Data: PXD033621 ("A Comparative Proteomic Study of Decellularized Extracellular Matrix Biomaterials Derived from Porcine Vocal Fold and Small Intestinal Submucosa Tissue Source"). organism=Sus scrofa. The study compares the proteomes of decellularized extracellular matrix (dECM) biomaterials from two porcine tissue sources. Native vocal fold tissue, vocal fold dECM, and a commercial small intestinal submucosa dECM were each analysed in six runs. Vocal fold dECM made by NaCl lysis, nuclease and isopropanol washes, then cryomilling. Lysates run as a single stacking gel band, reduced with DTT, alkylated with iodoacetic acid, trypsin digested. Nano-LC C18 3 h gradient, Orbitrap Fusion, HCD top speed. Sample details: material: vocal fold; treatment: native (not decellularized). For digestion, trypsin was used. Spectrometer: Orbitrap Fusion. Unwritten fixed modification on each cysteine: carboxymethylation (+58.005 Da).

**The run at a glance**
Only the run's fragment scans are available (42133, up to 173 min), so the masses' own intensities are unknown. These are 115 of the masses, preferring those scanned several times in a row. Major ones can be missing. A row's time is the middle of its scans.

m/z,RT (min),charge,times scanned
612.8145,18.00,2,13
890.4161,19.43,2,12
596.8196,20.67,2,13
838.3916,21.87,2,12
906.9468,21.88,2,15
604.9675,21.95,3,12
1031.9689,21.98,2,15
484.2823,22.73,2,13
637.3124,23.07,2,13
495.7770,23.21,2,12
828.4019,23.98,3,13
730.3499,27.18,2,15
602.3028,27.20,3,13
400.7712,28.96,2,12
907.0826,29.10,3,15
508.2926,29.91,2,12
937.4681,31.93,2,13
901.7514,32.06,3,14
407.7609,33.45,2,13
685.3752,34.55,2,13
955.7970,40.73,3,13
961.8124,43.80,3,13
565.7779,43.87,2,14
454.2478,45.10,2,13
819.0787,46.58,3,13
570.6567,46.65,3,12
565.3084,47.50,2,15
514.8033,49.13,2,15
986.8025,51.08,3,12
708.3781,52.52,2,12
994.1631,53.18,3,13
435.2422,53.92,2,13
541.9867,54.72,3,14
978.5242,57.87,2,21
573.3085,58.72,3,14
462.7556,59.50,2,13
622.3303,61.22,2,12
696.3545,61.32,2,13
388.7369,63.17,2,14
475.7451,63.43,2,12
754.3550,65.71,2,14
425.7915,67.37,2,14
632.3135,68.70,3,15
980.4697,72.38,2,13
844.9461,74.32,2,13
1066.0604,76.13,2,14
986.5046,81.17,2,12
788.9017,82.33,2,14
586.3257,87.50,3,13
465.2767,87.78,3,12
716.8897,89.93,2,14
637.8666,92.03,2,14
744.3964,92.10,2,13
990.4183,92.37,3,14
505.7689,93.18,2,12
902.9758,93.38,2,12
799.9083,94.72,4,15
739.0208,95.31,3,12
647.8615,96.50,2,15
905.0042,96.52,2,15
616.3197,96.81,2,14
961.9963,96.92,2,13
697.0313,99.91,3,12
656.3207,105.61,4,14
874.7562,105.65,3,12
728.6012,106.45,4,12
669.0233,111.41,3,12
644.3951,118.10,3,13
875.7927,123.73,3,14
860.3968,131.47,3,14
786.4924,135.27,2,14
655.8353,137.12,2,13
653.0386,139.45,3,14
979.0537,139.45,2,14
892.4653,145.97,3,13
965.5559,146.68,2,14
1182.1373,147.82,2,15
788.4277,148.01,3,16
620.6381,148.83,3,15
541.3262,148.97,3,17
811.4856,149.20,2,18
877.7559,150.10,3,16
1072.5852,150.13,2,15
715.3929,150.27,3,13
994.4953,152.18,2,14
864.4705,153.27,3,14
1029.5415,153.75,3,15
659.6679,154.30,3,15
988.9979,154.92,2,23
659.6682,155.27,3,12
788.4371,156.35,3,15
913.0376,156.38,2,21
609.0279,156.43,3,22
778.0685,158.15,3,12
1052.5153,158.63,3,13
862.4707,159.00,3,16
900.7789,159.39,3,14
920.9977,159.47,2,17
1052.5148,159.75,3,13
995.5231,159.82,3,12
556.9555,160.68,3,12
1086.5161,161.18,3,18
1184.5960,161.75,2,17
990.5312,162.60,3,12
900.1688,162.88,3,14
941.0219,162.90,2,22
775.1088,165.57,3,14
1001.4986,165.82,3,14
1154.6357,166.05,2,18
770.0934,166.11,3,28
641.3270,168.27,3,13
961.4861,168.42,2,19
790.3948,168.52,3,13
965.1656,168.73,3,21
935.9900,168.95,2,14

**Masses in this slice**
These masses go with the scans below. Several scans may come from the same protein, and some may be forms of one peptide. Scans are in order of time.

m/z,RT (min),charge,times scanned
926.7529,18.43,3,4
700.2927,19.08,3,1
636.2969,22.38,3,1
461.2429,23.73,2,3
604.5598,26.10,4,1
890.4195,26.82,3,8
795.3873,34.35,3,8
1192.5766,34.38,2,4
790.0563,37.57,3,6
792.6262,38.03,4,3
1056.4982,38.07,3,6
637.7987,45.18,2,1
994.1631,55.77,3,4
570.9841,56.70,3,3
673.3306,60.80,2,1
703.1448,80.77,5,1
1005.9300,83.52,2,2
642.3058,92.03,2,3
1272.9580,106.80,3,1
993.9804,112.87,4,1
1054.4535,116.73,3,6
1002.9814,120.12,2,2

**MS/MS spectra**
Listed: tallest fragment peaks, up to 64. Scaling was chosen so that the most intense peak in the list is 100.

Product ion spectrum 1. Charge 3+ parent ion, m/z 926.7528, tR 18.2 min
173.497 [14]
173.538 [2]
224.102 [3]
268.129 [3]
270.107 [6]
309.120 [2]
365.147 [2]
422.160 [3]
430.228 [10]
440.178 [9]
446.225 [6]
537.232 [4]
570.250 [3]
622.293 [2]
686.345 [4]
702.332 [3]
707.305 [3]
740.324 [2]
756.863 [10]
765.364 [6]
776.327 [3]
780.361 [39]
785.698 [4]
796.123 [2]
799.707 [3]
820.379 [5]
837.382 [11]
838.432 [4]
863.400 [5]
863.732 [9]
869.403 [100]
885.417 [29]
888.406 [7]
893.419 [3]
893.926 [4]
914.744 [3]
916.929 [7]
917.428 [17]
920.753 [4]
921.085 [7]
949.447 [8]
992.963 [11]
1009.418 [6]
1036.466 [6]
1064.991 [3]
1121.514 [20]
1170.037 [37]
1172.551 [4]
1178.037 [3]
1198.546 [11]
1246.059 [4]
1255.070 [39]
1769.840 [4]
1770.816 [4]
Assigned peaks: {"y4+": 446.225, "y7+ +AGQ": 702.332, "y13++": 622.293, "y16++ +P[+15.9949]GV": 756.863, "y19+ +P[+15.9949]GS": 1769.840, "y19++": 885.417, "y21++ +GA": 949.447, "y22++ +S": 992.963, "y23++ +S": 1036.466, "y24++ +G": 1064.991, "y25++ +P[+15.9949]": 1121.514, "y26++ +P": 1170.037, "y27++ +G": 1198.546, "y28++ +P[+15.9949]": 1255.070, "y29+++ +P": 869.403, "y30+++ +G": 888.406, "b3+ +DGP": 270.107, "b5+ +P[+15.9949]G": 440.178, "b6+ +P": 537.232, "b8+ +P[+15.9949]G": 707.305, "b12+": 1009.418, "y18-NH3++": 820.379, "y28-H2O++": 1246.059, "b4-H2O+": 365.147, "b5-H2O+": 422.160, "b9-H2O+": 776.327, "prec-H2O+++": 920.753, "prec-NH3+++": 921.085, "int. GPP[+15.9949]": 268.129}
Top hit: DGPP[+15.9949]GPP[+15.9949]GSSGAP[+15.9949]GSP[+15.9949]GVSGPKGDAGQP[+15.9949]GEK, probability 20% / DGPP[+15.9949]GPP[+15.9949]GSSGAP[+15.9949]GSP[+15.9949]GVSGP[+15.9949]KGDAGQPGEK, probability 10% / DGPP[+15.9949]GPP[+15.9949]GSSGAP[+15.9949]GSPGVSGP[+15.9949]KGDAGQP[+15.9949]GEK, probability 10%
The fragments leave the site open.
Source protein: Collagen type III alpha 1 chain (COL3A1, A0A8D2BLC3), if the peptide is right

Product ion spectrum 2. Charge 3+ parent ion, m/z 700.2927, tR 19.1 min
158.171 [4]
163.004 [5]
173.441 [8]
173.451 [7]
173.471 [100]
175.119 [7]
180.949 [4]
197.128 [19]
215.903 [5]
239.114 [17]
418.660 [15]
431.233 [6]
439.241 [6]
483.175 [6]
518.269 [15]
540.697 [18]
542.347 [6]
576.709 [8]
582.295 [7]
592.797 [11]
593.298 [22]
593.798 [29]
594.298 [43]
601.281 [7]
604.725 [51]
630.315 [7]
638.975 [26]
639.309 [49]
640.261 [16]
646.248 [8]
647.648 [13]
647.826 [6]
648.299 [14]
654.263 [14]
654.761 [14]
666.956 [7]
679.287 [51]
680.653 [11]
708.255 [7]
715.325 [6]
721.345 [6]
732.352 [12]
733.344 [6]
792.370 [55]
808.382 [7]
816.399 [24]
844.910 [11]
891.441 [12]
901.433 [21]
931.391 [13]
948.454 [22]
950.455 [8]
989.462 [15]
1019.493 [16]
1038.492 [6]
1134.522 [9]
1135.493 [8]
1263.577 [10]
Assigned peaks: {"y1+ +R": 175.119, "y4+ +GAQ": 431.233, "y5+ +S": 518.269, "y6+ +C": 679.287, "y7+ +I": 792.370, "y8+ +V": 891.441, "y9+ +G": 948.454, "y10+ +A": 1019.493, "y11+ +D": 1134.522, "y12+ +E": 1263.577, "b2+ +TH": 239.114, "b6+": 708.255, "b7++ +Q": 418.660, "b8++ +E": 483.175, "b9++ +D": 540.697, "b11++ +AG": 604.725, "b12++ +V": 654.263, "b12++ 13C": 654.761}
Top hit: THNCGHQEDAGVICSGAQR, probability 99%
Source protein: Scavenger receptor cysteine-rich domain-containing protein DMBT1 (DMBT1, Q4A3R3)

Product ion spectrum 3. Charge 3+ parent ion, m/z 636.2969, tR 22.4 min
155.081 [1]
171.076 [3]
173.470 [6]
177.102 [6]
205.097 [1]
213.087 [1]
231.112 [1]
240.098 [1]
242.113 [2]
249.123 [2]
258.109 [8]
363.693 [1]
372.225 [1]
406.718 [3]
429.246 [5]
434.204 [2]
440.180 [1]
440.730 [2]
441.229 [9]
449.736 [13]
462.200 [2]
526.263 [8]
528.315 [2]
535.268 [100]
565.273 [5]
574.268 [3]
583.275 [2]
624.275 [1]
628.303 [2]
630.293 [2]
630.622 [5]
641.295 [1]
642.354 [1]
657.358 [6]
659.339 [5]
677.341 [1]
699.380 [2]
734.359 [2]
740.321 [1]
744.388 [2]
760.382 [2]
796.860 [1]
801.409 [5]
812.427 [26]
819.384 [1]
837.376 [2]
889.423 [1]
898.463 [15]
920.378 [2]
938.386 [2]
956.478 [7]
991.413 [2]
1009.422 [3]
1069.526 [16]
Assigned peaks: {"y7+": 657.358, "y8+ +S": 744.388, "y9+ +G": 801.409, "y10+ +P": 898.463, "y10++": 449.736, "y17++": 734.359, "b5+": 440.180, "b11+": 938.386, "b12+ +A": 1009.422, "y8-H2O++": 363.693, "y10-H2O++": 440.730, "b11-H2O+": 920.378, "b12-H2O+": 991.413, "a3+": 242.113, "prec-H2O+++": 630.293, "prec-NH3+++": 630.622, "int. P[+15.9949]GS-H2O": 240.098, "int. P[+15.9949]GS": 258.109}
Top hit: DGPP[+15.9949]GPP[+15.9949]GSSGAPGSP[+15.9949]GVSGPK, probability 35%
Source protein: Collagen type III alpha 1 chain (COL3A1, A0A8D2BLC3), if the peptide is right

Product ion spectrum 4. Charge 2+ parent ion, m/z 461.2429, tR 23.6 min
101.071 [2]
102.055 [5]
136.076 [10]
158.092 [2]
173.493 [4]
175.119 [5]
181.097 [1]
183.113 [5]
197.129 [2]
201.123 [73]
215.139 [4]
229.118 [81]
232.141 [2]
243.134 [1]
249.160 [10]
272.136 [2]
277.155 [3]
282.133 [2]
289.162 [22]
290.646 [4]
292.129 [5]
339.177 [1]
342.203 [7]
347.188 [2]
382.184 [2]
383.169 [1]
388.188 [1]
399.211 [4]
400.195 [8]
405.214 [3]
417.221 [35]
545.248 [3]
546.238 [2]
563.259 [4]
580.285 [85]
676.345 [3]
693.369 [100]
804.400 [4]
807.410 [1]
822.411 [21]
Assigned peaks: {"y1+ +R": 175.119, "y2+ +G": 232.141, "y3+ +G": 289.162, "y4+ +Q": 417.221, "y5+ +Y": 580.285, "y5++": 290.646, "y6+ +I": 693.369, "y6++": 347.188, "y7+ +E": 822.411, "b2+ +VE": 229.118, "b3+ +I": 342.203, "y1-NH3+": 158.092, "y3-NH3+": 272.136, "y4-H2O+": 399.211, "y4-NH3+": 400.195, "y5-NH3+": 563.259, "y5-NH3++": 282.133, "y6-NH3+": 676.345, "y7-H2O+": 804.400, "a2+": 201.123, "int. EI-CO": 215.139, "int. EI": 243.134, "int. IY-CO": 249.160, "int. IY": 277.155, "int. YQ": 292.129, "int. IYQ": 405.214, "immonium Q": 101.071, "immonium E": 102.055, "immonium Y": 136.076}
Top hit: VEIYQGGR, probability 99%
Source protein: Scavenger receptor cysteine-rich domain-containing protein DMBT1 (DMBT1, Q4A3R3)

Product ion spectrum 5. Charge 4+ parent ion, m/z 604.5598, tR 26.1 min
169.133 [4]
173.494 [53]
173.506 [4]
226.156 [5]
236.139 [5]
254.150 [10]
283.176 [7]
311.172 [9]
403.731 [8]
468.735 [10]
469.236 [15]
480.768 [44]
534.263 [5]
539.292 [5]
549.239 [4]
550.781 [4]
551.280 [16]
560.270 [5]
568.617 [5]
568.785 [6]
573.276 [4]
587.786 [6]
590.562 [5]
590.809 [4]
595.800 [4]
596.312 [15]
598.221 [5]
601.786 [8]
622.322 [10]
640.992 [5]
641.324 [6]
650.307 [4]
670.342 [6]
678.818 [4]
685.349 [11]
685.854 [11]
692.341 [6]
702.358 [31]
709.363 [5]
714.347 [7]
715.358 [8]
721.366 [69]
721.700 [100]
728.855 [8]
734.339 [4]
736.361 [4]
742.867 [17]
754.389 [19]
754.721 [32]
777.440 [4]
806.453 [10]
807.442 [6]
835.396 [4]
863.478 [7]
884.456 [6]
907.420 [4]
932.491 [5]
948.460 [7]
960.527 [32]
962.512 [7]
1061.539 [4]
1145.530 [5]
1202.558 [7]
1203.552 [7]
Assigned peaks: {"y5+": 539.292, "y6+ +G": 596.312, "y8+ +PI": 806.453, "y8++": 403.731, "y9+ +G": 863.478, "y10+ +P": 960.527, "y10++": 480.768, "y15++": 685.349, "y16++ +D": 742.867, "y20++": 932.491, "y21+++ +G": 640.992, "y23+++ +PS": 702.358, "y24+++ +G": 721.366, "y25+++ +V": 754.389, "b3+ +GPV": 254.150, "b4+ +G": 311.172, "b14++": 587.786, "b25+++": 715.358, "b3-H2O+": 236.139, "b7-H2O+": 534.263, "a3+": 226.156, "a4+": 283.176, "y21+++ 13C": 641.324, "y15++ 13C": 685.854, "y24+++ 13C": 721.700, "y25+++ 13C": 754.721}
Top hit: GPVGPSGPPGKDGASGHPGPIGPP[+15.9949]GPR, probability 65%
Source protein: Collagen type III alpha 1 chain (COL3A1, A0A8D2BLC3), if the peptide is right

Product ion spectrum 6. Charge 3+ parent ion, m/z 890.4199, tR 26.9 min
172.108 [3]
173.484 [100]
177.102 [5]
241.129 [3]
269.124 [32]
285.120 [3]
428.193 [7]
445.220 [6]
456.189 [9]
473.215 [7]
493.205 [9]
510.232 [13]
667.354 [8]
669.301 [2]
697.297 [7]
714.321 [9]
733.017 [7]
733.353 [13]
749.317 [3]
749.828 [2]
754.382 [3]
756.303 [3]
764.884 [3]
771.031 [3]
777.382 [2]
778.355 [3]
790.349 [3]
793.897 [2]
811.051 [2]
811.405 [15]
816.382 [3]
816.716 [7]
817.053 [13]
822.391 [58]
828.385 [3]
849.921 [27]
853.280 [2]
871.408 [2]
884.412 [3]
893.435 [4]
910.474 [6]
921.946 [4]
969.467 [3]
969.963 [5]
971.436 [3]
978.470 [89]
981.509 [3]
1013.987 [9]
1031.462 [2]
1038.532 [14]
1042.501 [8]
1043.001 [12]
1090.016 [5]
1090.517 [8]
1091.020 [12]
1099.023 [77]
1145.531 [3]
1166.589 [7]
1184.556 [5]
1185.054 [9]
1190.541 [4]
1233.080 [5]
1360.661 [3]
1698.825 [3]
Assigned peaks: {"y7+": 667.354, "y8+ +S": 754.382, "y9+ +G": 811.405, "y10+ +V": 910.474, "y11+ +A": 981.509, "y12+ +G": 1038.532, "y13+ +Q": 1166.589, "y15+ +GH": 1360.661, "y17++ +PA": 764.884, "y19+ +P[+15.9949]G": 1698.825, "y19++": 849.921, "y20++ +S": 893.435, "y21++ +G": 921.946, "y22++ +P[+15.9949]": 978.470, "y23++ +A": 1013.987, "y24++ +G": 1042.501, "y25++ +P[+15.9949]": 1099.023, "y27++ +GN": 1184.556, "y28++ +P": 1233.080, "y28+++": 822.391, "y29+++ +F": 871.408, "b5+": 473.215, "b8+ +P[+15.9949]GA": 714.321, "y22-H2O++": 969.467, "y22-NH3++": 969.963, "y25-H2O++": 1090.016, "y25-NH3++": 1090.517, "b5-NH3+": 456.189, "b8-NH3+": 697.297, "b28-H2O++": 1190.541, "a2+": 177.102, "a5+": 445.220, "prec-H2O+++": 884.412, "int. PGN": 269.124, "int. GNP[+15.9949]": 285.120, "int. PGNP[+15.9949]GA": 510.232, "y24++ 13C": 1043.001, "y25-NH3++ 13C": 1091.020, "y27++ 13C": 1185.054}
Top hit: GFPGNP[+15.9949]GAP[+15.9949]GSP[+15.9949]GPAGHQGAVGSP[+15.9949]GPAGPR, probability 65%
Source protein: Collagen type III alpha 1 chain (COL3A1, A0A8D2BLC3), if the peptide is right

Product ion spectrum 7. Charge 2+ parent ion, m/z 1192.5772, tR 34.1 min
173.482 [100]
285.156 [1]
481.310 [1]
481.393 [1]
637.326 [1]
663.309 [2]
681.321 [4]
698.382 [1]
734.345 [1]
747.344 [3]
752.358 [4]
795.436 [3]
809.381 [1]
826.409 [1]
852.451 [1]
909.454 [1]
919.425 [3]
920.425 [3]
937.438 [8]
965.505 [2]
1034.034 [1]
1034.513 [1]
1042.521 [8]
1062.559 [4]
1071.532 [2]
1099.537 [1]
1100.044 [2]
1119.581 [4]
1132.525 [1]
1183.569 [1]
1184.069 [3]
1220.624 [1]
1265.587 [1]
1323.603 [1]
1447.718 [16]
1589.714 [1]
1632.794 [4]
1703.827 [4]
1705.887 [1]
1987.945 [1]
Assigned peaks: {"y7+": 698.382, "y8+ +P": 795.436, "y9+ +G": 852.451, "y10+ +P[+15.9949]": 965.505, "y11+ +P": 1062.559, "y12+ +G": 1119.581, "y13+ +T": 1220.624, "y16+ +P[+15.9949]GG": 1447.718, "y18+ +GQ": 1632.794, "y19+ +A": 1703.827, "y23++": 1042.521, "y25++ +GG": 1099.537, "b8+": 681.321, "b9+ +A": 752.358, "b10+ +G": 809.381, "b11+ +Q": 937.438, "b15+": 1265.587, "b19+": 1589.714, "b8-H2O+": 663.309, "b9-H2O+": 734.345, "b11-H2O+": 919.425, "prec-H2O++": 1183.569, "prec-NH3++": 1184.069, "int. QGV": 285.156, "y25++ 13C": 1100.044}
Top hit: GEGGPP[+15.9949]GIAGQP[+15.9949]GGTGPP[+15.9949]GPP[+15.9949]GPQGVK, probability 65%
Source protein: Collagen type III alpha 1 chain (COL3A1, A0A8D2BLC3), if the peptide is right

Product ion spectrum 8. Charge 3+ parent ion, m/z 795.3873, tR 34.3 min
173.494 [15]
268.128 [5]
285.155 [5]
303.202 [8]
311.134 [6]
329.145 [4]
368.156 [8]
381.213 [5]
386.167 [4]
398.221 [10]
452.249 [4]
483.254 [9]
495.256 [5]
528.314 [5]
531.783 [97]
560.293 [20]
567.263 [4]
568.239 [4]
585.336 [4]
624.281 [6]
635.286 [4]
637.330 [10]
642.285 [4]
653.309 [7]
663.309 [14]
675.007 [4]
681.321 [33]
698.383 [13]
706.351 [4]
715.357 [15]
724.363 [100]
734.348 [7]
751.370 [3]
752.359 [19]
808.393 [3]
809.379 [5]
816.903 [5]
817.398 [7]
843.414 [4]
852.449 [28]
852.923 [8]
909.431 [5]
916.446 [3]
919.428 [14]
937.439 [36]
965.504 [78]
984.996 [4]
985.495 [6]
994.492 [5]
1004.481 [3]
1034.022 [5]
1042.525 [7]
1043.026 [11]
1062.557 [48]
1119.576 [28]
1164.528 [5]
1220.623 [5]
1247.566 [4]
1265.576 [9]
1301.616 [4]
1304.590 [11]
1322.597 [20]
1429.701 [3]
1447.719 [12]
Assigned peaks: {"y3+ +GVK": 303.202, "y5+ +PQ": 528.314, "y6+ +G": 585.336, "y7+ +P[+15.9949]": 698.383, "y8++ +P": 398.221, "y10+ +P[+15.9949]G": 965.504, "y10++": 483.254, "y11+ +P": 1062.557, "y11++": 531.783, "y12+ +G": 1119.576, "y12++": 560.293, "y13+ +T": 1220.623, "y16+ +P[+15.9949]GG": 1447.719, "y16++": 724.363, "y18++ +GQ": 816.903, "y23++": 1042.525, "b7+": 568.239, "b8+ +I": 681.321, "b9+ +A": 752.359, "b10+ +G": 809.379, "b11+ +Q": 937.439, "b14+ +P[+15.9949]GG": 1164.528, "b15+ +T": 1265.576, "b16+ +G": 1322.597, "y16-H2O+": 1429.701, "y16-H2O++": 715.357, "y18-NH3++": 808.393, "y19-H2O++": 843.414, "y22-H2O++": 984.996, "b8-H2O+": 663.309, "b9-H2O+": 734.348, "b11-H2O+": 919.428, "b15-H2O+": 1247.566, "b16-H2O+": 1304.590, "int. GPP[+15.9949]": 268.128, "int. QGV": 285.155, "int. P[+15.9949]GGT": 329.145, "int. PP[+15.9949]GI": 381.213, "int. P[+15.9949]GGTG": 386.167, "int. PP[+15.9949]GIA": 452.249, "y18++ 13C": 817.398, "y22-H2O++ 13C": 985.495, "y23++ 13C": 1043.026}
Top hit: GEGGPP[+15.9949]GIAGQP[+15.9949]GGTGPP[+15.9949]GPP[+15.9949]GPQGVK, probability 65%
Source protein: Collagen type III alpha 1 chain (COL3A1, A0A8D2BLC3), if the peptide is right

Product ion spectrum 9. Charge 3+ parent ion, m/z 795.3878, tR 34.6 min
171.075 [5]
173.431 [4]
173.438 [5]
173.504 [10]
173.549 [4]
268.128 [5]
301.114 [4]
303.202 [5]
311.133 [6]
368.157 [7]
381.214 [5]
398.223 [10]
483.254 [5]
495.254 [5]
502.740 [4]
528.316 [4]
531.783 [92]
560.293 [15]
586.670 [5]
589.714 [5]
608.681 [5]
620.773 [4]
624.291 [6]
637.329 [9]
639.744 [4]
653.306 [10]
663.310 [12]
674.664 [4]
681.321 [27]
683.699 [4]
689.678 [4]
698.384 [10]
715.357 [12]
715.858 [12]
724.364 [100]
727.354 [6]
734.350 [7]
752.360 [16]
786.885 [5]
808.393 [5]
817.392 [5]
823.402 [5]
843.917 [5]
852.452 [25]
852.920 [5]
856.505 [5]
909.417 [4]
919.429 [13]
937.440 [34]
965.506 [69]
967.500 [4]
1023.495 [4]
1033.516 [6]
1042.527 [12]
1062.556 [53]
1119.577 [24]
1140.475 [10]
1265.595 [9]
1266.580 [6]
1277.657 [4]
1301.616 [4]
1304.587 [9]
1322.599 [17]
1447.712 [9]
Assigned peaks: {"y3+ +GVK": 303.202, "y5+ +PQ": 528.316, "y7+ +P[+15.9949]G": 698.384, "y8++ +P": 398.223, "y9+ +G": 852.452, "y10+ +P[+15.9949]": 965.506, "y10++": 483.254, "y11+ +P": 1062.556, "y11++": 531.783, "y12+ +G": 1119.577, "y12++": 560.293, "y14+ +GT": 1277.657, "y16+ +P[+15.9949]G": 1447.712, "y16++": 724.364, "y23++": 1042.527, "b4+": 301.114, "b8+": 681.321, "b9+ +A": 752.360, "b11+ +GQ": 937.440, "b16+": 1322.599, "y16-H2O++": 715.357, "y16-NH3++": 715.858, "y18-NH3++": 808.393, "y19-NH3++": 843.917, "y23-H2O++": 1033.516, "b8-H2O+": 663.310, "b9-H2O+": 734.350, "b11-H2O+": 919.429, "b16-H2O+": 1304.587, "int. P[+15.9949]G": 171.075, "int. GPP[+15.9949]": 268.128, "int. PP[+15.9949]GI": 381.214}
Top hit: GEGGPP[+15.9949]GIAGQP[+15.9949]GGTGPP[+15.9949]GPP[+15.9949]GPQGVK, probability 70%
Source protein: Collagen type III alpha 1 chain (COL3A1, A0A8D2BLC3), if the peptide is right

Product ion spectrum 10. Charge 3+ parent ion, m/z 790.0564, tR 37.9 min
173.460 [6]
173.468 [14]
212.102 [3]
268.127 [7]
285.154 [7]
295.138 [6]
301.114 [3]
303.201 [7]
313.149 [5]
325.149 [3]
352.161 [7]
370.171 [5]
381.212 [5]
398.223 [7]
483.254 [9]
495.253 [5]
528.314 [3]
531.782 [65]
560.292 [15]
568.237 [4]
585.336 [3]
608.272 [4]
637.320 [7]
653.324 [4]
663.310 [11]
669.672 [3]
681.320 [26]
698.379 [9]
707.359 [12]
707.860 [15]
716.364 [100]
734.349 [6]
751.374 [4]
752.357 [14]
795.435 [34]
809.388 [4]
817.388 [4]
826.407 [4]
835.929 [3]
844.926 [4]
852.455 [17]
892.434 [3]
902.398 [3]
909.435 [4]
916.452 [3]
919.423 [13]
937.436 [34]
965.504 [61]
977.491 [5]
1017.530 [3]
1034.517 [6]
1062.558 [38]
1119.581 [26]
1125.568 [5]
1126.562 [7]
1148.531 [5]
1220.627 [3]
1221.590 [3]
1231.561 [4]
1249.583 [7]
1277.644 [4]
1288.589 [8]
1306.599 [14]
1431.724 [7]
Assigned peaks: {"y3+ +GVK": 303.201, "y5+ +PQ": 528.314, "y6+ +G": 585.336, "y7+ +P[+15.9949]": 698.379, "y8+ +P": 795.435, "y8++": 398.223, "y9+ +G": 852.455, "y10+ +P[+15.9949]": 965.504, "y10++": 483.254, "y11+ +P": 1062.558, "y11++": 531.782, "y12+ +G": 1119.581, "y12++": 560.292, "y13+ +T": 1220.627, "y14+ +G": 1277.644, "y16+ +PG": 1431.724, "y16++": 716.364, "y23++": 1034.517, "b4+": 301.114, "b7+ +PP[+15.9949]G": 568.237, "b8+ +I": 681.320, "b9+ +A": 752.357, "b11+ +GQ": 937.436, "b14+ +PGG": 1148.531, "b15+ +T": 1249.583, "b16+ +G": 1306.599, "y16-H2O++": 707.359, "y22-NH3++": 977.491, "b8-H2O+": 663.310, "b9-H2O+": 734.349, "b11-H2O+": 919.423, "b15-H2O+": 1231.561, "b16-H2O+": 1288.589, "a8+": 653.324, "a11+": 909.435, "a15+": 1221.590, "int. GGP": 212.102, "int. GPP[+15.9949]": 268.127, "int. QGV": 285.154, "int. PGGT": 313.149, "int. GGPP[+15.9949]": 325.149, "int. PGGTG": 370.171, "int. PP[+15.9949]GI": 381.212, "y16-H2O++ 13C": 707.860}
Top hit: GEGGPP[+15.9949]GIAGQPGGTGPP[+15.9949]GPP[+15.9949]GPQGVK, probability 70%
Source protein: Collagen type III alpha 1 chain (COL3A1, A0A8D2BLC3), if the peptide is right

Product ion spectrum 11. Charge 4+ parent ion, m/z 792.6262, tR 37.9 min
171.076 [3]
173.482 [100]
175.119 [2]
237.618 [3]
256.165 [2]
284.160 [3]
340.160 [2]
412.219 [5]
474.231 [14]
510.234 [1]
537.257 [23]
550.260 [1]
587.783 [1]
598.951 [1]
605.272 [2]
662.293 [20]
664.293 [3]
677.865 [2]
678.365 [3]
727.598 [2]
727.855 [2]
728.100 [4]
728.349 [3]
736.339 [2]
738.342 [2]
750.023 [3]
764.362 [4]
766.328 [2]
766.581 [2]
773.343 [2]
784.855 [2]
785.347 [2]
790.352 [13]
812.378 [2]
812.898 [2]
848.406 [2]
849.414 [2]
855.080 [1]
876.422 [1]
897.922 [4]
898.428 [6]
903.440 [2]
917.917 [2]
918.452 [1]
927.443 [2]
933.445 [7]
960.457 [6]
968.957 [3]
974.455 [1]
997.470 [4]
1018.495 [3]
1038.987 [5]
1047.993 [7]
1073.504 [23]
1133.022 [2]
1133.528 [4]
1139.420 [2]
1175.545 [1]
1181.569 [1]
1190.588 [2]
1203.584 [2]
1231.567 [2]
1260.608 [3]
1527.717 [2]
Assigned peaks: {"y1+ +R": 175.119, "y4+ +P[+15.9949]GE": 474.231, "y4++": 237.618, "y5+ +M": 605.272, "y6+ +G": 662.293, "y7+ +Q": 790.352, "y8+ +L": 903.440, "y9+ +G": 960.457, "y10+ +P[+15.9949]": 1073.504, "y10++": 537.257, "y11++ +T": 587.783, "y12+ +G": 1231.567, "y18++": 849.414, "y22++": 1018.495, "b5+": 340.160, "b7+ +P[+15.9949]G": 510.234, "b9+ +PE": 736.339, "b15+": 1203.584, "b16+ +G": 1260.608, "b19+ +P[+15.9949]PG": 1527.717, "b19++": 764.362, "b20++ +P": 812.898, "b22++ +P[+15.9949]G": 897.922, "b23++ +A": 933.445, "b24++ +A": 968.957, "b25++ +G": 997.470, "b26++ +T": 1047.993, "b28++ +P[+15.9949]G": 1133.022, "y17-NH3++": 812.378, "y21-NH3++": 974.455, "b26-H2O++": 1038.987, "int. P[+15.9949]G": 171.076, "int. P[+15.9949]GL": 284.160, "int. P[+15.9949]GLQ": 412.219, "b22++ 13C": 898.428, "b28++ 13C": 1133.528}
Top hit: GGAGPP[+15.9949]GPEGGKGPAGP[+15.9949]PGPP[+15.9949]GAAGTP[+15.9949]GLQGMP[+15.9949]GER, probability 35% / GGAGPP[+15.9949]GPEGGKGPAGP[+15.9949]P[+15.9949]GPPGAAGTP[+15.9949]GLQGMP[+15.9949]GER, probability 25% / GGAGPP[+15.9949]GPEGGKGPAGPP[+15.9949]GP[+15.9949]PGAAGTP[+15.9949]GLQGMP[+15.9949]GER, probability 10%
The fragments leave the site open.
Source protein: Collagen type III alpha 1 chain (COL3A1, A0A8D2BLC3), if the peptide is right

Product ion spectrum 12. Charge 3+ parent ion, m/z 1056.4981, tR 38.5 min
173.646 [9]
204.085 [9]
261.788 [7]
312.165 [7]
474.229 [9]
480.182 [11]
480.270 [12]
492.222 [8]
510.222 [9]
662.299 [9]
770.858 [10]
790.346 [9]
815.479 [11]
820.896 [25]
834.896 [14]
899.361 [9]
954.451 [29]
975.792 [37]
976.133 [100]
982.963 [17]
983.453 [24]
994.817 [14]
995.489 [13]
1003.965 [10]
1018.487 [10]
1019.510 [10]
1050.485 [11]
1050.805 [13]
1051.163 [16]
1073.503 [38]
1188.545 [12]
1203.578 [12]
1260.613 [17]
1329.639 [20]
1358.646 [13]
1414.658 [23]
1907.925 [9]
Assigned peaks: {"y4+": 474.229, "y6+ +GM": 662.299, "y7+ +Q": 790.346, "y10+ +P[+15.9949]GL": 1073.503, "y20+": 1907.925, "y20++": 954.451, "y21++ +G": 982.963, "y22++ +A": 1018.487, "y29++": 1329.639, "y31++ +P[+15.9949]G": 1414.658, "b7+": 510.222, "b15+": 1203.578, "b16+ +G": 1260.613, "b20++": 820.896, "b7-H2O+": 492.222, "prec-H2O+++": 1050.485, "prec-NH3+++": 1050.805}
Top hit: GGAGPP[+15.9949]GPEGGKGPAGPP[+15.9949]GP[+15.9949]PGAAGTP[+15.9949]GLQGMP[+15.9949]GER, probability 15% / GGAGPP[+15.9949]GPEGGKGPAGP[+15.9949]PGPP[+15.9949]GAAGTP[+15.9949]GLQGMP[+15.9949]GER, probability 15% / GGAGPP[+15.9949]GPEGGKGPAGP[+15.9949]P[+15.9949]GPPGAAGTP[+15.9949]GLQGMP[+15.9949]GER, probability 5%
The fragments leave the site open.
Source protein: Collagen type III alpha 1 chain (COL3A1, A0A8D2BLC3), if the peptide is right

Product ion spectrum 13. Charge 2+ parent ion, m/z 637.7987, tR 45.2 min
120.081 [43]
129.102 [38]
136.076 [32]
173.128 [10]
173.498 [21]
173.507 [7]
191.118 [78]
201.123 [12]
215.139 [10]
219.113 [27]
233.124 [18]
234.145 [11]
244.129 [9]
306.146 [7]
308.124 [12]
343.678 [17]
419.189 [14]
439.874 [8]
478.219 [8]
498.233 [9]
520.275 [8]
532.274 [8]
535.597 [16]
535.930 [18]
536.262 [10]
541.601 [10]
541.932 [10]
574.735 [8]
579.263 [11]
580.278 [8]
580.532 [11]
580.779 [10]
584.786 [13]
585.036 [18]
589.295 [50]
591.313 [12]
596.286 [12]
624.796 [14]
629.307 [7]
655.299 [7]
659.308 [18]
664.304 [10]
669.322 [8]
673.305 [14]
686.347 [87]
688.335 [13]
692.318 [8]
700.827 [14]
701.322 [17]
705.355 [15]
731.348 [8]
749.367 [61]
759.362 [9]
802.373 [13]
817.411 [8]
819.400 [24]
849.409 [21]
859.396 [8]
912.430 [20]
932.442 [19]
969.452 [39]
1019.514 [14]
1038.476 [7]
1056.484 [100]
Assigned peaks: {"y2+ +SK": 234.145, "y4+ +DE": 478.219, "y5+ +T": 579.263, "y7+ +LG": 749.367, "y8+ +Y": 912.430, "y9+ +G": 969.452, "y10+ +S": 1056.484, "b2+ +AF": 219.113, "b3+ +S": 306.146, "y1-H2O+": 129.102, "y10-H2O+": 1038.476, "a2+": 191.118, "int. SGY": 308.124, "immonium F": 120.081, "immonium Y": 136.076}
Top hit: AFSGYLGTDESK, probability 99%
Source protein: S-formylglutathione hydrolase (ESD, Q9GJT2)

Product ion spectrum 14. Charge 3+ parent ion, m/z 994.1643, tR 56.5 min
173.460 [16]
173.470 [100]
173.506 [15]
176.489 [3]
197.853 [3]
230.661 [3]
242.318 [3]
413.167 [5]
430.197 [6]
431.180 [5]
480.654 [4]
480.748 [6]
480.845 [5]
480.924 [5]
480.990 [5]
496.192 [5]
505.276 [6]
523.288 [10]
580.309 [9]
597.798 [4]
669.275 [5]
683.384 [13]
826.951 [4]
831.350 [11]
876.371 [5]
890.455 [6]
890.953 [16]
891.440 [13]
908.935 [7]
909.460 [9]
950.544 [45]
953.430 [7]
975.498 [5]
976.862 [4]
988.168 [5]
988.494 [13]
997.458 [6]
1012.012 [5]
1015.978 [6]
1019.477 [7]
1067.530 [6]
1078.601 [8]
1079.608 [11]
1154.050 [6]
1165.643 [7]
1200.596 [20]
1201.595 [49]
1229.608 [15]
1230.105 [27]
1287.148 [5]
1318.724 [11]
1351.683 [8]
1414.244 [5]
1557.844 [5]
Assigned peaks: {"y7+": 683.384, "y10+ +PGL": 950.544, "y12+ +GA": 1078.601, "y13+ +S": 1165.643, "y15+ +GE": 1351.683, "y21++": 975.498, "y23++ +P[+15.9949]A": 1067.530, "y27++": 1229.608, "b6+": 523.288, "b7+ +G": 580.309, "b23++": 1015.978, "b6-H2O+": 505.276, "prec-H2O+++": 988.168, "prec-NH3+++": 988.494, "int. DKGE": 430.197, "y12+ 13C": 1079.608, "y27++ 13C": 1230.105}
Top hit: GPTGPIGPP[+15.9949]GP[+15.9949]AGQP[+15.9949]GDKGESGAPGLP[+15.9949]GIAGPR, probability 30%
Source protein: Collagen type III alpha 1 chain (COL3A1, A0A8D2BLC3), if the peptide is right

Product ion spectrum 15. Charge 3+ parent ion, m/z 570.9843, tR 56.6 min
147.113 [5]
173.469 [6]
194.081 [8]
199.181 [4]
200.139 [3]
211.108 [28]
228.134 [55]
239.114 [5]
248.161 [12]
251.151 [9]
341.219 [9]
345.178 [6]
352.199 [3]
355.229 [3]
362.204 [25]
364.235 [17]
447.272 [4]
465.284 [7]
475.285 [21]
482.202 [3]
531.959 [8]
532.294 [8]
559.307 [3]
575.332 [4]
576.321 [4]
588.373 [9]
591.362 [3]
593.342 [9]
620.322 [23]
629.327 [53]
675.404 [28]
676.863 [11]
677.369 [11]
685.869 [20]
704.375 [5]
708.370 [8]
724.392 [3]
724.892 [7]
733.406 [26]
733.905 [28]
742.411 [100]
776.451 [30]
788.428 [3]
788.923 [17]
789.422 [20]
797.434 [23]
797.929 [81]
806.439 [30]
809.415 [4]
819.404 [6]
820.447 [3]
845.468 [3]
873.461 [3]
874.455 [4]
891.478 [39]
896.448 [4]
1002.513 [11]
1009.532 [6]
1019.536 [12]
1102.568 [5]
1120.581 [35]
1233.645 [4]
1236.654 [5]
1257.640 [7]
Assigned peaks: none made
Top hit: none found

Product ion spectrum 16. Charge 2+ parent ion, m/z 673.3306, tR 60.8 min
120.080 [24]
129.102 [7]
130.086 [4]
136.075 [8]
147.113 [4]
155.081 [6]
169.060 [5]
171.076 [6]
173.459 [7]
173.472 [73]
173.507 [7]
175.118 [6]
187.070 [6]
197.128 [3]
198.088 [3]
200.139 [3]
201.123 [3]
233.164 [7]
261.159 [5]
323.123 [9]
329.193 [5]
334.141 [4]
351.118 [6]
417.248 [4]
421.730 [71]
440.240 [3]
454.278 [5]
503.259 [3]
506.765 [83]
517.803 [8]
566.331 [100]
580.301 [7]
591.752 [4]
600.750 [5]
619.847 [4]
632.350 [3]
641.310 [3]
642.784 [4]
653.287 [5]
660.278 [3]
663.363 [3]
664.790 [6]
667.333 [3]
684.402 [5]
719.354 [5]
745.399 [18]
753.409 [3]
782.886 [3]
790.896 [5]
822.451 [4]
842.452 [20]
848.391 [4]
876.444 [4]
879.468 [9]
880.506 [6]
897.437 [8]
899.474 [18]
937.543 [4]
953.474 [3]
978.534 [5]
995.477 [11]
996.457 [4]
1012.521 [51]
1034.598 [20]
Assigned peaks: none made
Top hit: no reliable match

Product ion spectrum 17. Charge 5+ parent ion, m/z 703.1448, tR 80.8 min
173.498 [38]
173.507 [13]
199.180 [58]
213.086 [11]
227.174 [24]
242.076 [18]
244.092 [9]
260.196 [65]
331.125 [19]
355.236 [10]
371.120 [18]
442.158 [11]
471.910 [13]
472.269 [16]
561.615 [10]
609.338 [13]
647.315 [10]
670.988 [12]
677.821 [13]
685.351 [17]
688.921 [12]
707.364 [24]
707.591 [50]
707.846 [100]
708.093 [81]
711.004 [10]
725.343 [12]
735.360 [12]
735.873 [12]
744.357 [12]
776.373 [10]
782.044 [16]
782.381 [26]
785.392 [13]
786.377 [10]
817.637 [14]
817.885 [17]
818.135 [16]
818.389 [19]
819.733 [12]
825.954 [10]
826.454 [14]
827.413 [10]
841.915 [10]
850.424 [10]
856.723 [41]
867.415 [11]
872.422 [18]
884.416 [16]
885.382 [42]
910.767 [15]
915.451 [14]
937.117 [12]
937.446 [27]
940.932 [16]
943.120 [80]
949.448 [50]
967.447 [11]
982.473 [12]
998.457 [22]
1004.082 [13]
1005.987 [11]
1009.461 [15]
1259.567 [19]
Assigned peaks: {"y2+ +IK": 260.196, "y4+ +PD": 472.269, "y5+ +H": 609.338, "y7+ +CD": 885.382, "y8+ +I": 998.457, "y10+ +NF": 1259.567, "y16++": 940.932, "y17++ +H": 1009.461, "y18+++ +I": 711.004, "y20+++ +NV": 782.044, "y21+++ +L": 819.733, "y23+++ +GT": 872.422, "y24+++ +D": 910.767, "y25+++ +P": 943.120, "b2+ +LL": 227.174, "b3+ +Q": 355.236, "b7+": 685.351, "a2+": 199.180, "int. QDS": 331.125, "y20+++ 13C": 782.381}
Top hit: LLQDSGAPDGTLNVIHGQHEAVNFICDHPDIK, probability 99%
Source protein: Methylmalonate-semialdehyde/malonate-semialdehyde dehydrogenase [acylating], mitochondrial (ALDH6A1, A0A8D1DYX8)

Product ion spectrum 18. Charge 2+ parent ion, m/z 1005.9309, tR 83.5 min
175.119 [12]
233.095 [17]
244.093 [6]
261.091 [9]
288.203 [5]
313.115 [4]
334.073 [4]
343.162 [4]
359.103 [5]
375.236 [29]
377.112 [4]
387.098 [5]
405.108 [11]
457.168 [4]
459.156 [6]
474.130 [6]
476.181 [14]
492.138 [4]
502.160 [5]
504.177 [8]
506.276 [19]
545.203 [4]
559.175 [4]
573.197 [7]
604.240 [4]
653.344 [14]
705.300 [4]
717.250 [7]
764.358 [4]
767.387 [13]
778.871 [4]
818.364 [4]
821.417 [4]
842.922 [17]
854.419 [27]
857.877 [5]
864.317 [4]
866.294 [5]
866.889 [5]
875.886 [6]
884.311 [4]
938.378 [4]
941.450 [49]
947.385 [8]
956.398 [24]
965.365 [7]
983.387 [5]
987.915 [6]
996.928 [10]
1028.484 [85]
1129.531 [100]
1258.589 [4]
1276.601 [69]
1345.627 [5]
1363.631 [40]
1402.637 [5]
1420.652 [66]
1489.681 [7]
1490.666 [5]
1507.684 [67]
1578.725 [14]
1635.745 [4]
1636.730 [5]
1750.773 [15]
Assigned peaks: {"y1+ +R": 175.119, "y2+ +I": 288.203, "y3+ +S": 375.236, "y4+ +M": 506.276, "y5+ +F": 653.344, "y6+ +N": 767.387, "y7+ +S": 854.419, "y8+ +S": 941.450, "y9+ +S": 1028.484, "y10+ +T": 1129.531, "y11+ +F": 1276.601, "y12+ +S": 1363.631, "y13+ +G": 1420.652, "y14+ +S": 1507.684, "y15+ +A": 1578.725, "y16+ +G": 1635.745, "y17+ +N[+0.9840]": 1750.773, "y17++": 875.886, "y18++ +C": 956.398, "b2+ +VC": 261.091, "b5+ +N[+0.9840]GA": 504.177, "b10+": 983.387, "y11-H2O+": 1258.589, "y12-H2O+": 1345.627, "y13-H2O+": 1402.637, "y14-H2O+": 1489.681, "y14-NH3+": 1490.666, "y17-H2O++": 866.889, "y18-H2O++": 947.385, "b6-H2O+": 573.197, "b8-H2O+": 717.250, "b9-H2O+": 864.317, "b10-H2O+": 965.365, "a2+": 233.095, "a5+": 476.181, "prec-H2O++": 996.928, "int. N[+0.9840]GA": 244.093, "int. CN[+0.9840]G": 334.073, "int. CN[+0.9840]GA": 405.108}
Top hit: VCN[+0.9840]GASGSFTSSSNFMSIR, probability 95%
Source protein: Scavenger receptor cysteine-rich domain-containing protein DMBT1 (DMBT1, Q4A3R3)

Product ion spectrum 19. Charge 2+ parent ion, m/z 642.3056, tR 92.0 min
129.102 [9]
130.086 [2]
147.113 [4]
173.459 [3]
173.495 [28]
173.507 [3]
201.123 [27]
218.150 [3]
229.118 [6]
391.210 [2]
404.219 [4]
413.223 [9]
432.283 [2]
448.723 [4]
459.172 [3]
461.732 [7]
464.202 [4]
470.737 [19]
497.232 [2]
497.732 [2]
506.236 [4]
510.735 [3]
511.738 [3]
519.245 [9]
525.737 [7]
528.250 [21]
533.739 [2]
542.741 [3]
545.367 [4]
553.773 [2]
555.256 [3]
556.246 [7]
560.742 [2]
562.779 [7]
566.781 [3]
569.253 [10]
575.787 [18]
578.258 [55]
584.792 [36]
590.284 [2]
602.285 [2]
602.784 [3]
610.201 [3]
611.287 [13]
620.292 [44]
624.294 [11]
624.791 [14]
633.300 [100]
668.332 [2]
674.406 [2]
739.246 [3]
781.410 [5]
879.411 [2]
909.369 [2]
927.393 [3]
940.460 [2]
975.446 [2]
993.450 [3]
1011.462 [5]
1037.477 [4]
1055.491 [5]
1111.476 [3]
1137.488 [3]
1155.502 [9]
Assigned peaks: none made
Top hit: no peptide assigned

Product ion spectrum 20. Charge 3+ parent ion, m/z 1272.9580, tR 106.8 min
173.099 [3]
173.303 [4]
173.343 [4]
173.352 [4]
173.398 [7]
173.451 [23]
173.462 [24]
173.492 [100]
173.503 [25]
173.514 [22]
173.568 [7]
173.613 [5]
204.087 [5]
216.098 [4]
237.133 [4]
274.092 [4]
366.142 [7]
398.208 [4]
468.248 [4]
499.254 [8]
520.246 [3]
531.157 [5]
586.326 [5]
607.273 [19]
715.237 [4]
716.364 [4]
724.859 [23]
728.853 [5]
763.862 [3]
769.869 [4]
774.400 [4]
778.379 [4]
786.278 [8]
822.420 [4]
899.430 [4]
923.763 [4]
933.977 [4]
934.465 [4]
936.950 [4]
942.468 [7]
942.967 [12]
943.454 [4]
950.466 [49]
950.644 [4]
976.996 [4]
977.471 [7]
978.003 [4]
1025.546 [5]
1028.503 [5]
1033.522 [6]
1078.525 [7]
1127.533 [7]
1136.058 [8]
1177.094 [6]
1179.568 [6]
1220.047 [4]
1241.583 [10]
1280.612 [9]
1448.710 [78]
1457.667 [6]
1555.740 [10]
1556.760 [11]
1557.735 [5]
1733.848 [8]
Assigned peaks: {"y4+": 520.246, "y5+ +S": 607.273, "y8+ +PFV": 950.466, "y9+ +Q": 1078.525, "y10+ +T": 1179.568, "y11+ +T": 1280.612, "y13+ +PA": 1448.710, "y13++": 724.859, "y14++ +V": 774.400, "y16+ +GE": 1733.848, "b8+": 899.430, "b11+ +ENV": 1241.583, "b14++ +SGA": 728.853, "b15+ +V": 1555.740, "b15++": 778.379, "b18++ +SQL": 942.468, "b15-NH3++": 769.869, "b19-NH3++": 977.471, "b20-H2O++": 1033.522, "int. SGA": 216.098, "int. PATTQ": 499.254, "b18++ 13C": 942.967}
Top hit: DTPSYVHVENVSGAVSQLSLGEVPATTQPFVSSEER, probability 90%
Source protein: a variant or close relative of glycogenin glucosyltransferase (A0A480PWJ1)

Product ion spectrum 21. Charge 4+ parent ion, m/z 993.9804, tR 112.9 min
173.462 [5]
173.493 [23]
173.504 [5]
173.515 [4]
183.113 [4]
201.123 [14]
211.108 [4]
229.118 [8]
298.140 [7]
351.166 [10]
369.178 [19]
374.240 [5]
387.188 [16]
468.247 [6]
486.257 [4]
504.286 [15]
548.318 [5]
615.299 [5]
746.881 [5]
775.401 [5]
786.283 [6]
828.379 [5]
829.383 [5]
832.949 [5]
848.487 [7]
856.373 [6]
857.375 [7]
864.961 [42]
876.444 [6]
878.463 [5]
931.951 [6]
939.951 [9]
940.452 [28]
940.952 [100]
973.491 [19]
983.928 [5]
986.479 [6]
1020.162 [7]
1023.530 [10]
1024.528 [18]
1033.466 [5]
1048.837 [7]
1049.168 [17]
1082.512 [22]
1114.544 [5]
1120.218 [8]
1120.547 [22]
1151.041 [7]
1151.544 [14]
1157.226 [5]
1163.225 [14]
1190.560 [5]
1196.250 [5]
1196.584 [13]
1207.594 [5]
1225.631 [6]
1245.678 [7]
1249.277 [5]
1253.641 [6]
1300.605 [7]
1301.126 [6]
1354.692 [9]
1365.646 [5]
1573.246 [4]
Assigned peaks: {"y3+ +NLK": 374.240, "y7+": 848.487, "y10+ +FEE": 1253.641, "y11+ +T": 1354.692, "y14++ +PYH": 876.444, "y16++ +PP": 973.491, "y18++ +GC": 1082.512, "y19++ +H": 1151.041, "y20++ +L": 1207.594, "y21++ +W": 1300.605, "y26+++": 1048.837, "y28+++ +LT": 1120.218, "y29+++ +E": 1163.225, "y30+++ +V": 1196.250, "b2+ +EV": 229.118, "b4+ +SA": 387.188, "b5+ +V": 486.257, "b6+ +E": 615.299, "b2-H2O+": 211.108, "b3-H2O+": 298.140, "b4-H2O+": 369.178, "b5-H2O+": 468.247, "b11-NH3+": 1114.544, "b21-NH3++": 1151.544, "b23-H2O++": 1301.126, "a2+": 201.123, "int. YINL": 504.286, "y26+++ 13C": 1049.168, "y28+++ 13C": 1120.547, "y30+++ 13C": 1196.584}
Top hit: EVSAVELTSTNLEWLHGCPPPYHTFEEPTYINLK, probability 90%
Source protein: Cytochrome c oxidase subunit 1 (MT-CO1, O79876)

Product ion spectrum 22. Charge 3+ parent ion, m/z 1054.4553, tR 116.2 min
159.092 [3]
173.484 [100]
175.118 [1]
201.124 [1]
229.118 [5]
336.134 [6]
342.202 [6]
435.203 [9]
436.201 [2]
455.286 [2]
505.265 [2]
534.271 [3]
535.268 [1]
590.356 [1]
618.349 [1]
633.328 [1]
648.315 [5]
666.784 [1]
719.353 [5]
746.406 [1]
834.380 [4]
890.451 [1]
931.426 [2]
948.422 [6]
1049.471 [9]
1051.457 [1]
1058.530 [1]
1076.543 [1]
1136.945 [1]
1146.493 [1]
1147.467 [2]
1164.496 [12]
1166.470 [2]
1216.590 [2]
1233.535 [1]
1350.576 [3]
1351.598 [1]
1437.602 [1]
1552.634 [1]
Assigned peaks: {"y1+ +R": 175.118, "y2+ +C": 336.134, "y3+ +V": 435.203, "y4+ +V": 534.271, "y5+ +N": 648.315, "y6+ +A": 719.353, "y7+ +D": 834.380, "y8+ +N": 948.422, "y9+ +T": 1049.471, "y10+ +D": 1164.496, "y11+ +W": 1350.576, "y12+ +S": 1437.602, "y13+ +D": 1552.634, "b2+ +VE": 229.118, "b3+ +I": 342.202, "b4+ +L": 455.286, "b5+ +Y": 618.349, "b6+ +Q": 746.406, "b9+ +GSW": 1076.543, "y10-H2O+": 1146.493, "y10-NH3+": 1147.467, "y11-H2O++": 666.784, "b9-H2O+": 1058.530, "b11-H2O+": 1216.590, "a2+": 201.124, "a5+": 590.356, "immonium W": 159.092}
Top hit: VEILYQGSWGTVCDDSWDTNDANVVCR, probability 99%
Source protein: Scavenger receptor cysteine-rich domain-containing protein DMBT1 (DMBT1, Q4A3R3)

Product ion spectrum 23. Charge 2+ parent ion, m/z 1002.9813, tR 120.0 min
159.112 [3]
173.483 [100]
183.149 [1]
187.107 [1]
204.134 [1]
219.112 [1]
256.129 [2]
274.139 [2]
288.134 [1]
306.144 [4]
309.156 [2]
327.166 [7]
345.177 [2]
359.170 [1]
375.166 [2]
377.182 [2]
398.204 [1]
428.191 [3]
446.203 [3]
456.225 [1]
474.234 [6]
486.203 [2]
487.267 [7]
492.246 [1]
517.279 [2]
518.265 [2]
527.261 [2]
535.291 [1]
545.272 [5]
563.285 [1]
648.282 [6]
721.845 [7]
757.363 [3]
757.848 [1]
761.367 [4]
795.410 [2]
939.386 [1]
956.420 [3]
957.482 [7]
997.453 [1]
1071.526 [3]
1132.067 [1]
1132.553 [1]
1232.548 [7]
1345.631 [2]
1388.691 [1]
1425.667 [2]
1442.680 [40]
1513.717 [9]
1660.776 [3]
Assigned peaks: {"y2+ +GK": 204.134, "y4+ +PW": 487.267, "y5+ +C": 648.282, "y6+ +L": 761.367, "y8+ +PV": 957.482, "y9+ +N": 1071.526, "y10+ +C": 1232.548, "y11+ +I": 1345.631, "y12+ +P": 1442.680, "y12++": 721.845, "y13+ +A": 1513.717, "y13++": 757.363, "y14+ +F": 1660.776, "b2+ +SV": 187.107, "b3+ +S": 274.139, "b4+ +A": 345.177, "b5+ +F": 492.246, "b6+ +A": 563.285, "y12-NH3+": 1425.667, "b3-H2O+": 256.129, "b4-H2O+": 327.166, "b5-H2O+": 474.234, "b6-H2O+": 545.272, "a2+": 159.112, "a6+": 535.291, "int. AF": 219.112, "int. SAF-H2O": 288.134, "int. SAF": 306.144, "int. SAFA": 377.182, "int. PICN": 486.203}
Top hit: SVSAFAPICNPVLCPWGK, probability 99%
Source protein: S-formylglutathione hydrolase (ESD, Q9GJT2)

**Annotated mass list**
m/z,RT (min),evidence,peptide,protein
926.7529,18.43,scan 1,DGPP[+15.9949]GPP[+15.9949]GSSGAP[+15.9949]GSP[+15.9949]GVSGPKGDAGQP[+15.9949]GEK (only a guess),"COL3A1, if the peptide is right"
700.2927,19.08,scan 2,THNCGHQEDAGVICSGAQR,DMBT1
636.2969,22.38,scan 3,DGPP[+15.9949]GPP[+15.9949]GSSGAPGSP[+15.9949]GVSGPK (only a guess),"COL3A1, if the peptide is right"
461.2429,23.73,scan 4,VEIYQGGR,DMBT1
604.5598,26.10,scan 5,GPVGPSGPPGKDGASGHPGPIGPP[+15.9949]GPR (uncertain),"COL3A1, if the peptide is right"
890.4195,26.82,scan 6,GFPGNP[+15.9949]GAP[+15.9949]GSP[+15.9949]GPAGHQGAVGSP[+15.9949]GPAGPR (uncertain),"COL3A1, if the peptide is right"
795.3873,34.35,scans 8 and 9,GEGGPP[+15.9949]GIAGQP[+15.9949]GGTGPP[+15.9949]GPP[+15.9949]GPQGVK (uncertain),"COL3A1, if the peptide is right"
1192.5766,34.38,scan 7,GEGGPP[+15.9949]GIAGQP[+15.9949]GGTGPP[+15.9949]GPP[+15.9949]GPQGVK (uncertain),"COL3A1, if the peptide is right"
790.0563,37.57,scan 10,GEGGPP[+15.9949]GIAGQPGGTGPP[+15.9949]GPP[+15.9949]GPQGVK (uncertain),"COL3A1, if the peptide is right"
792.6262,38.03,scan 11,GGAGPP[+15.9949]GPEGGKGPAGP[+15.9949]PGPP[+15.9949]GAAGTP[+15.9949]GLQGMP[+15.9949]GER (only a guess),"COL3A1, if the peptide is right"
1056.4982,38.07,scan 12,GGAGPP[+15.9949]GPEGGKGPAGPP[+15.9949]GP[+15.9949]PGAAGTP[+15.9949]GLQGMP[+15.9949]GER (only a guess),"COL3A1, if the peptide is right"
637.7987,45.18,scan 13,AFSGYLGTDESK,ESD
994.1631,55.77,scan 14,GPTGPIGPP[+15.9949]GP[+15.9949]AGQP[+15.9949]GDKGESGAPGLP[+15.9949]GIAGPR (only a guess),"COL3A1, if the peptide is right"
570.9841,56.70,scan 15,unknown,-
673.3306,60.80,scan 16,unknown,-
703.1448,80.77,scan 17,LLQDSGAPDGTLNVIHGQHEAVNFICDHPDIK,ALDH6A1
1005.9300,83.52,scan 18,VCN[+0.9840]GASGSFTSSSNFMSIR,DMBT1
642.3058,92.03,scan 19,unknown,-
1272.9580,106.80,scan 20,DTPSYVHVENVSGAVSQLSLGEVPATTQPFVSSEER,a variant or close relative of glycogenin glucosyltransferase (A0A480PWJ1)
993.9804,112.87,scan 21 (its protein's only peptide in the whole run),EVSAVELTSTNLEWLHGCPPPYHTFEEPTYINLK,MT-CO1 (rests on one peptide)
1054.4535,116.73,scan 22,VEILYQGSWGTVCDDSWDTNDANVVCR,DMBT1
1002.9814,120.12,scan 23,SVSAFAPICNPVLCPWGK,ESD

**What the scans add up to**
- Scans 2, 4, 18 and 22: 4 peptides of Scavenger receptor cysteine-rich domain-containing protein DMBT1 (DMBT1, Q4A3R3). These scans cover residues 97-123, 170-188, 650-657 and 824-842 of its 1204 residues.
- Scans 13 and 23: 2 peptides of S-formylglutathione hydrolase (ESD, Q9GJT2). These scans cover residues 168-185 and 187-198 of its 282 residues.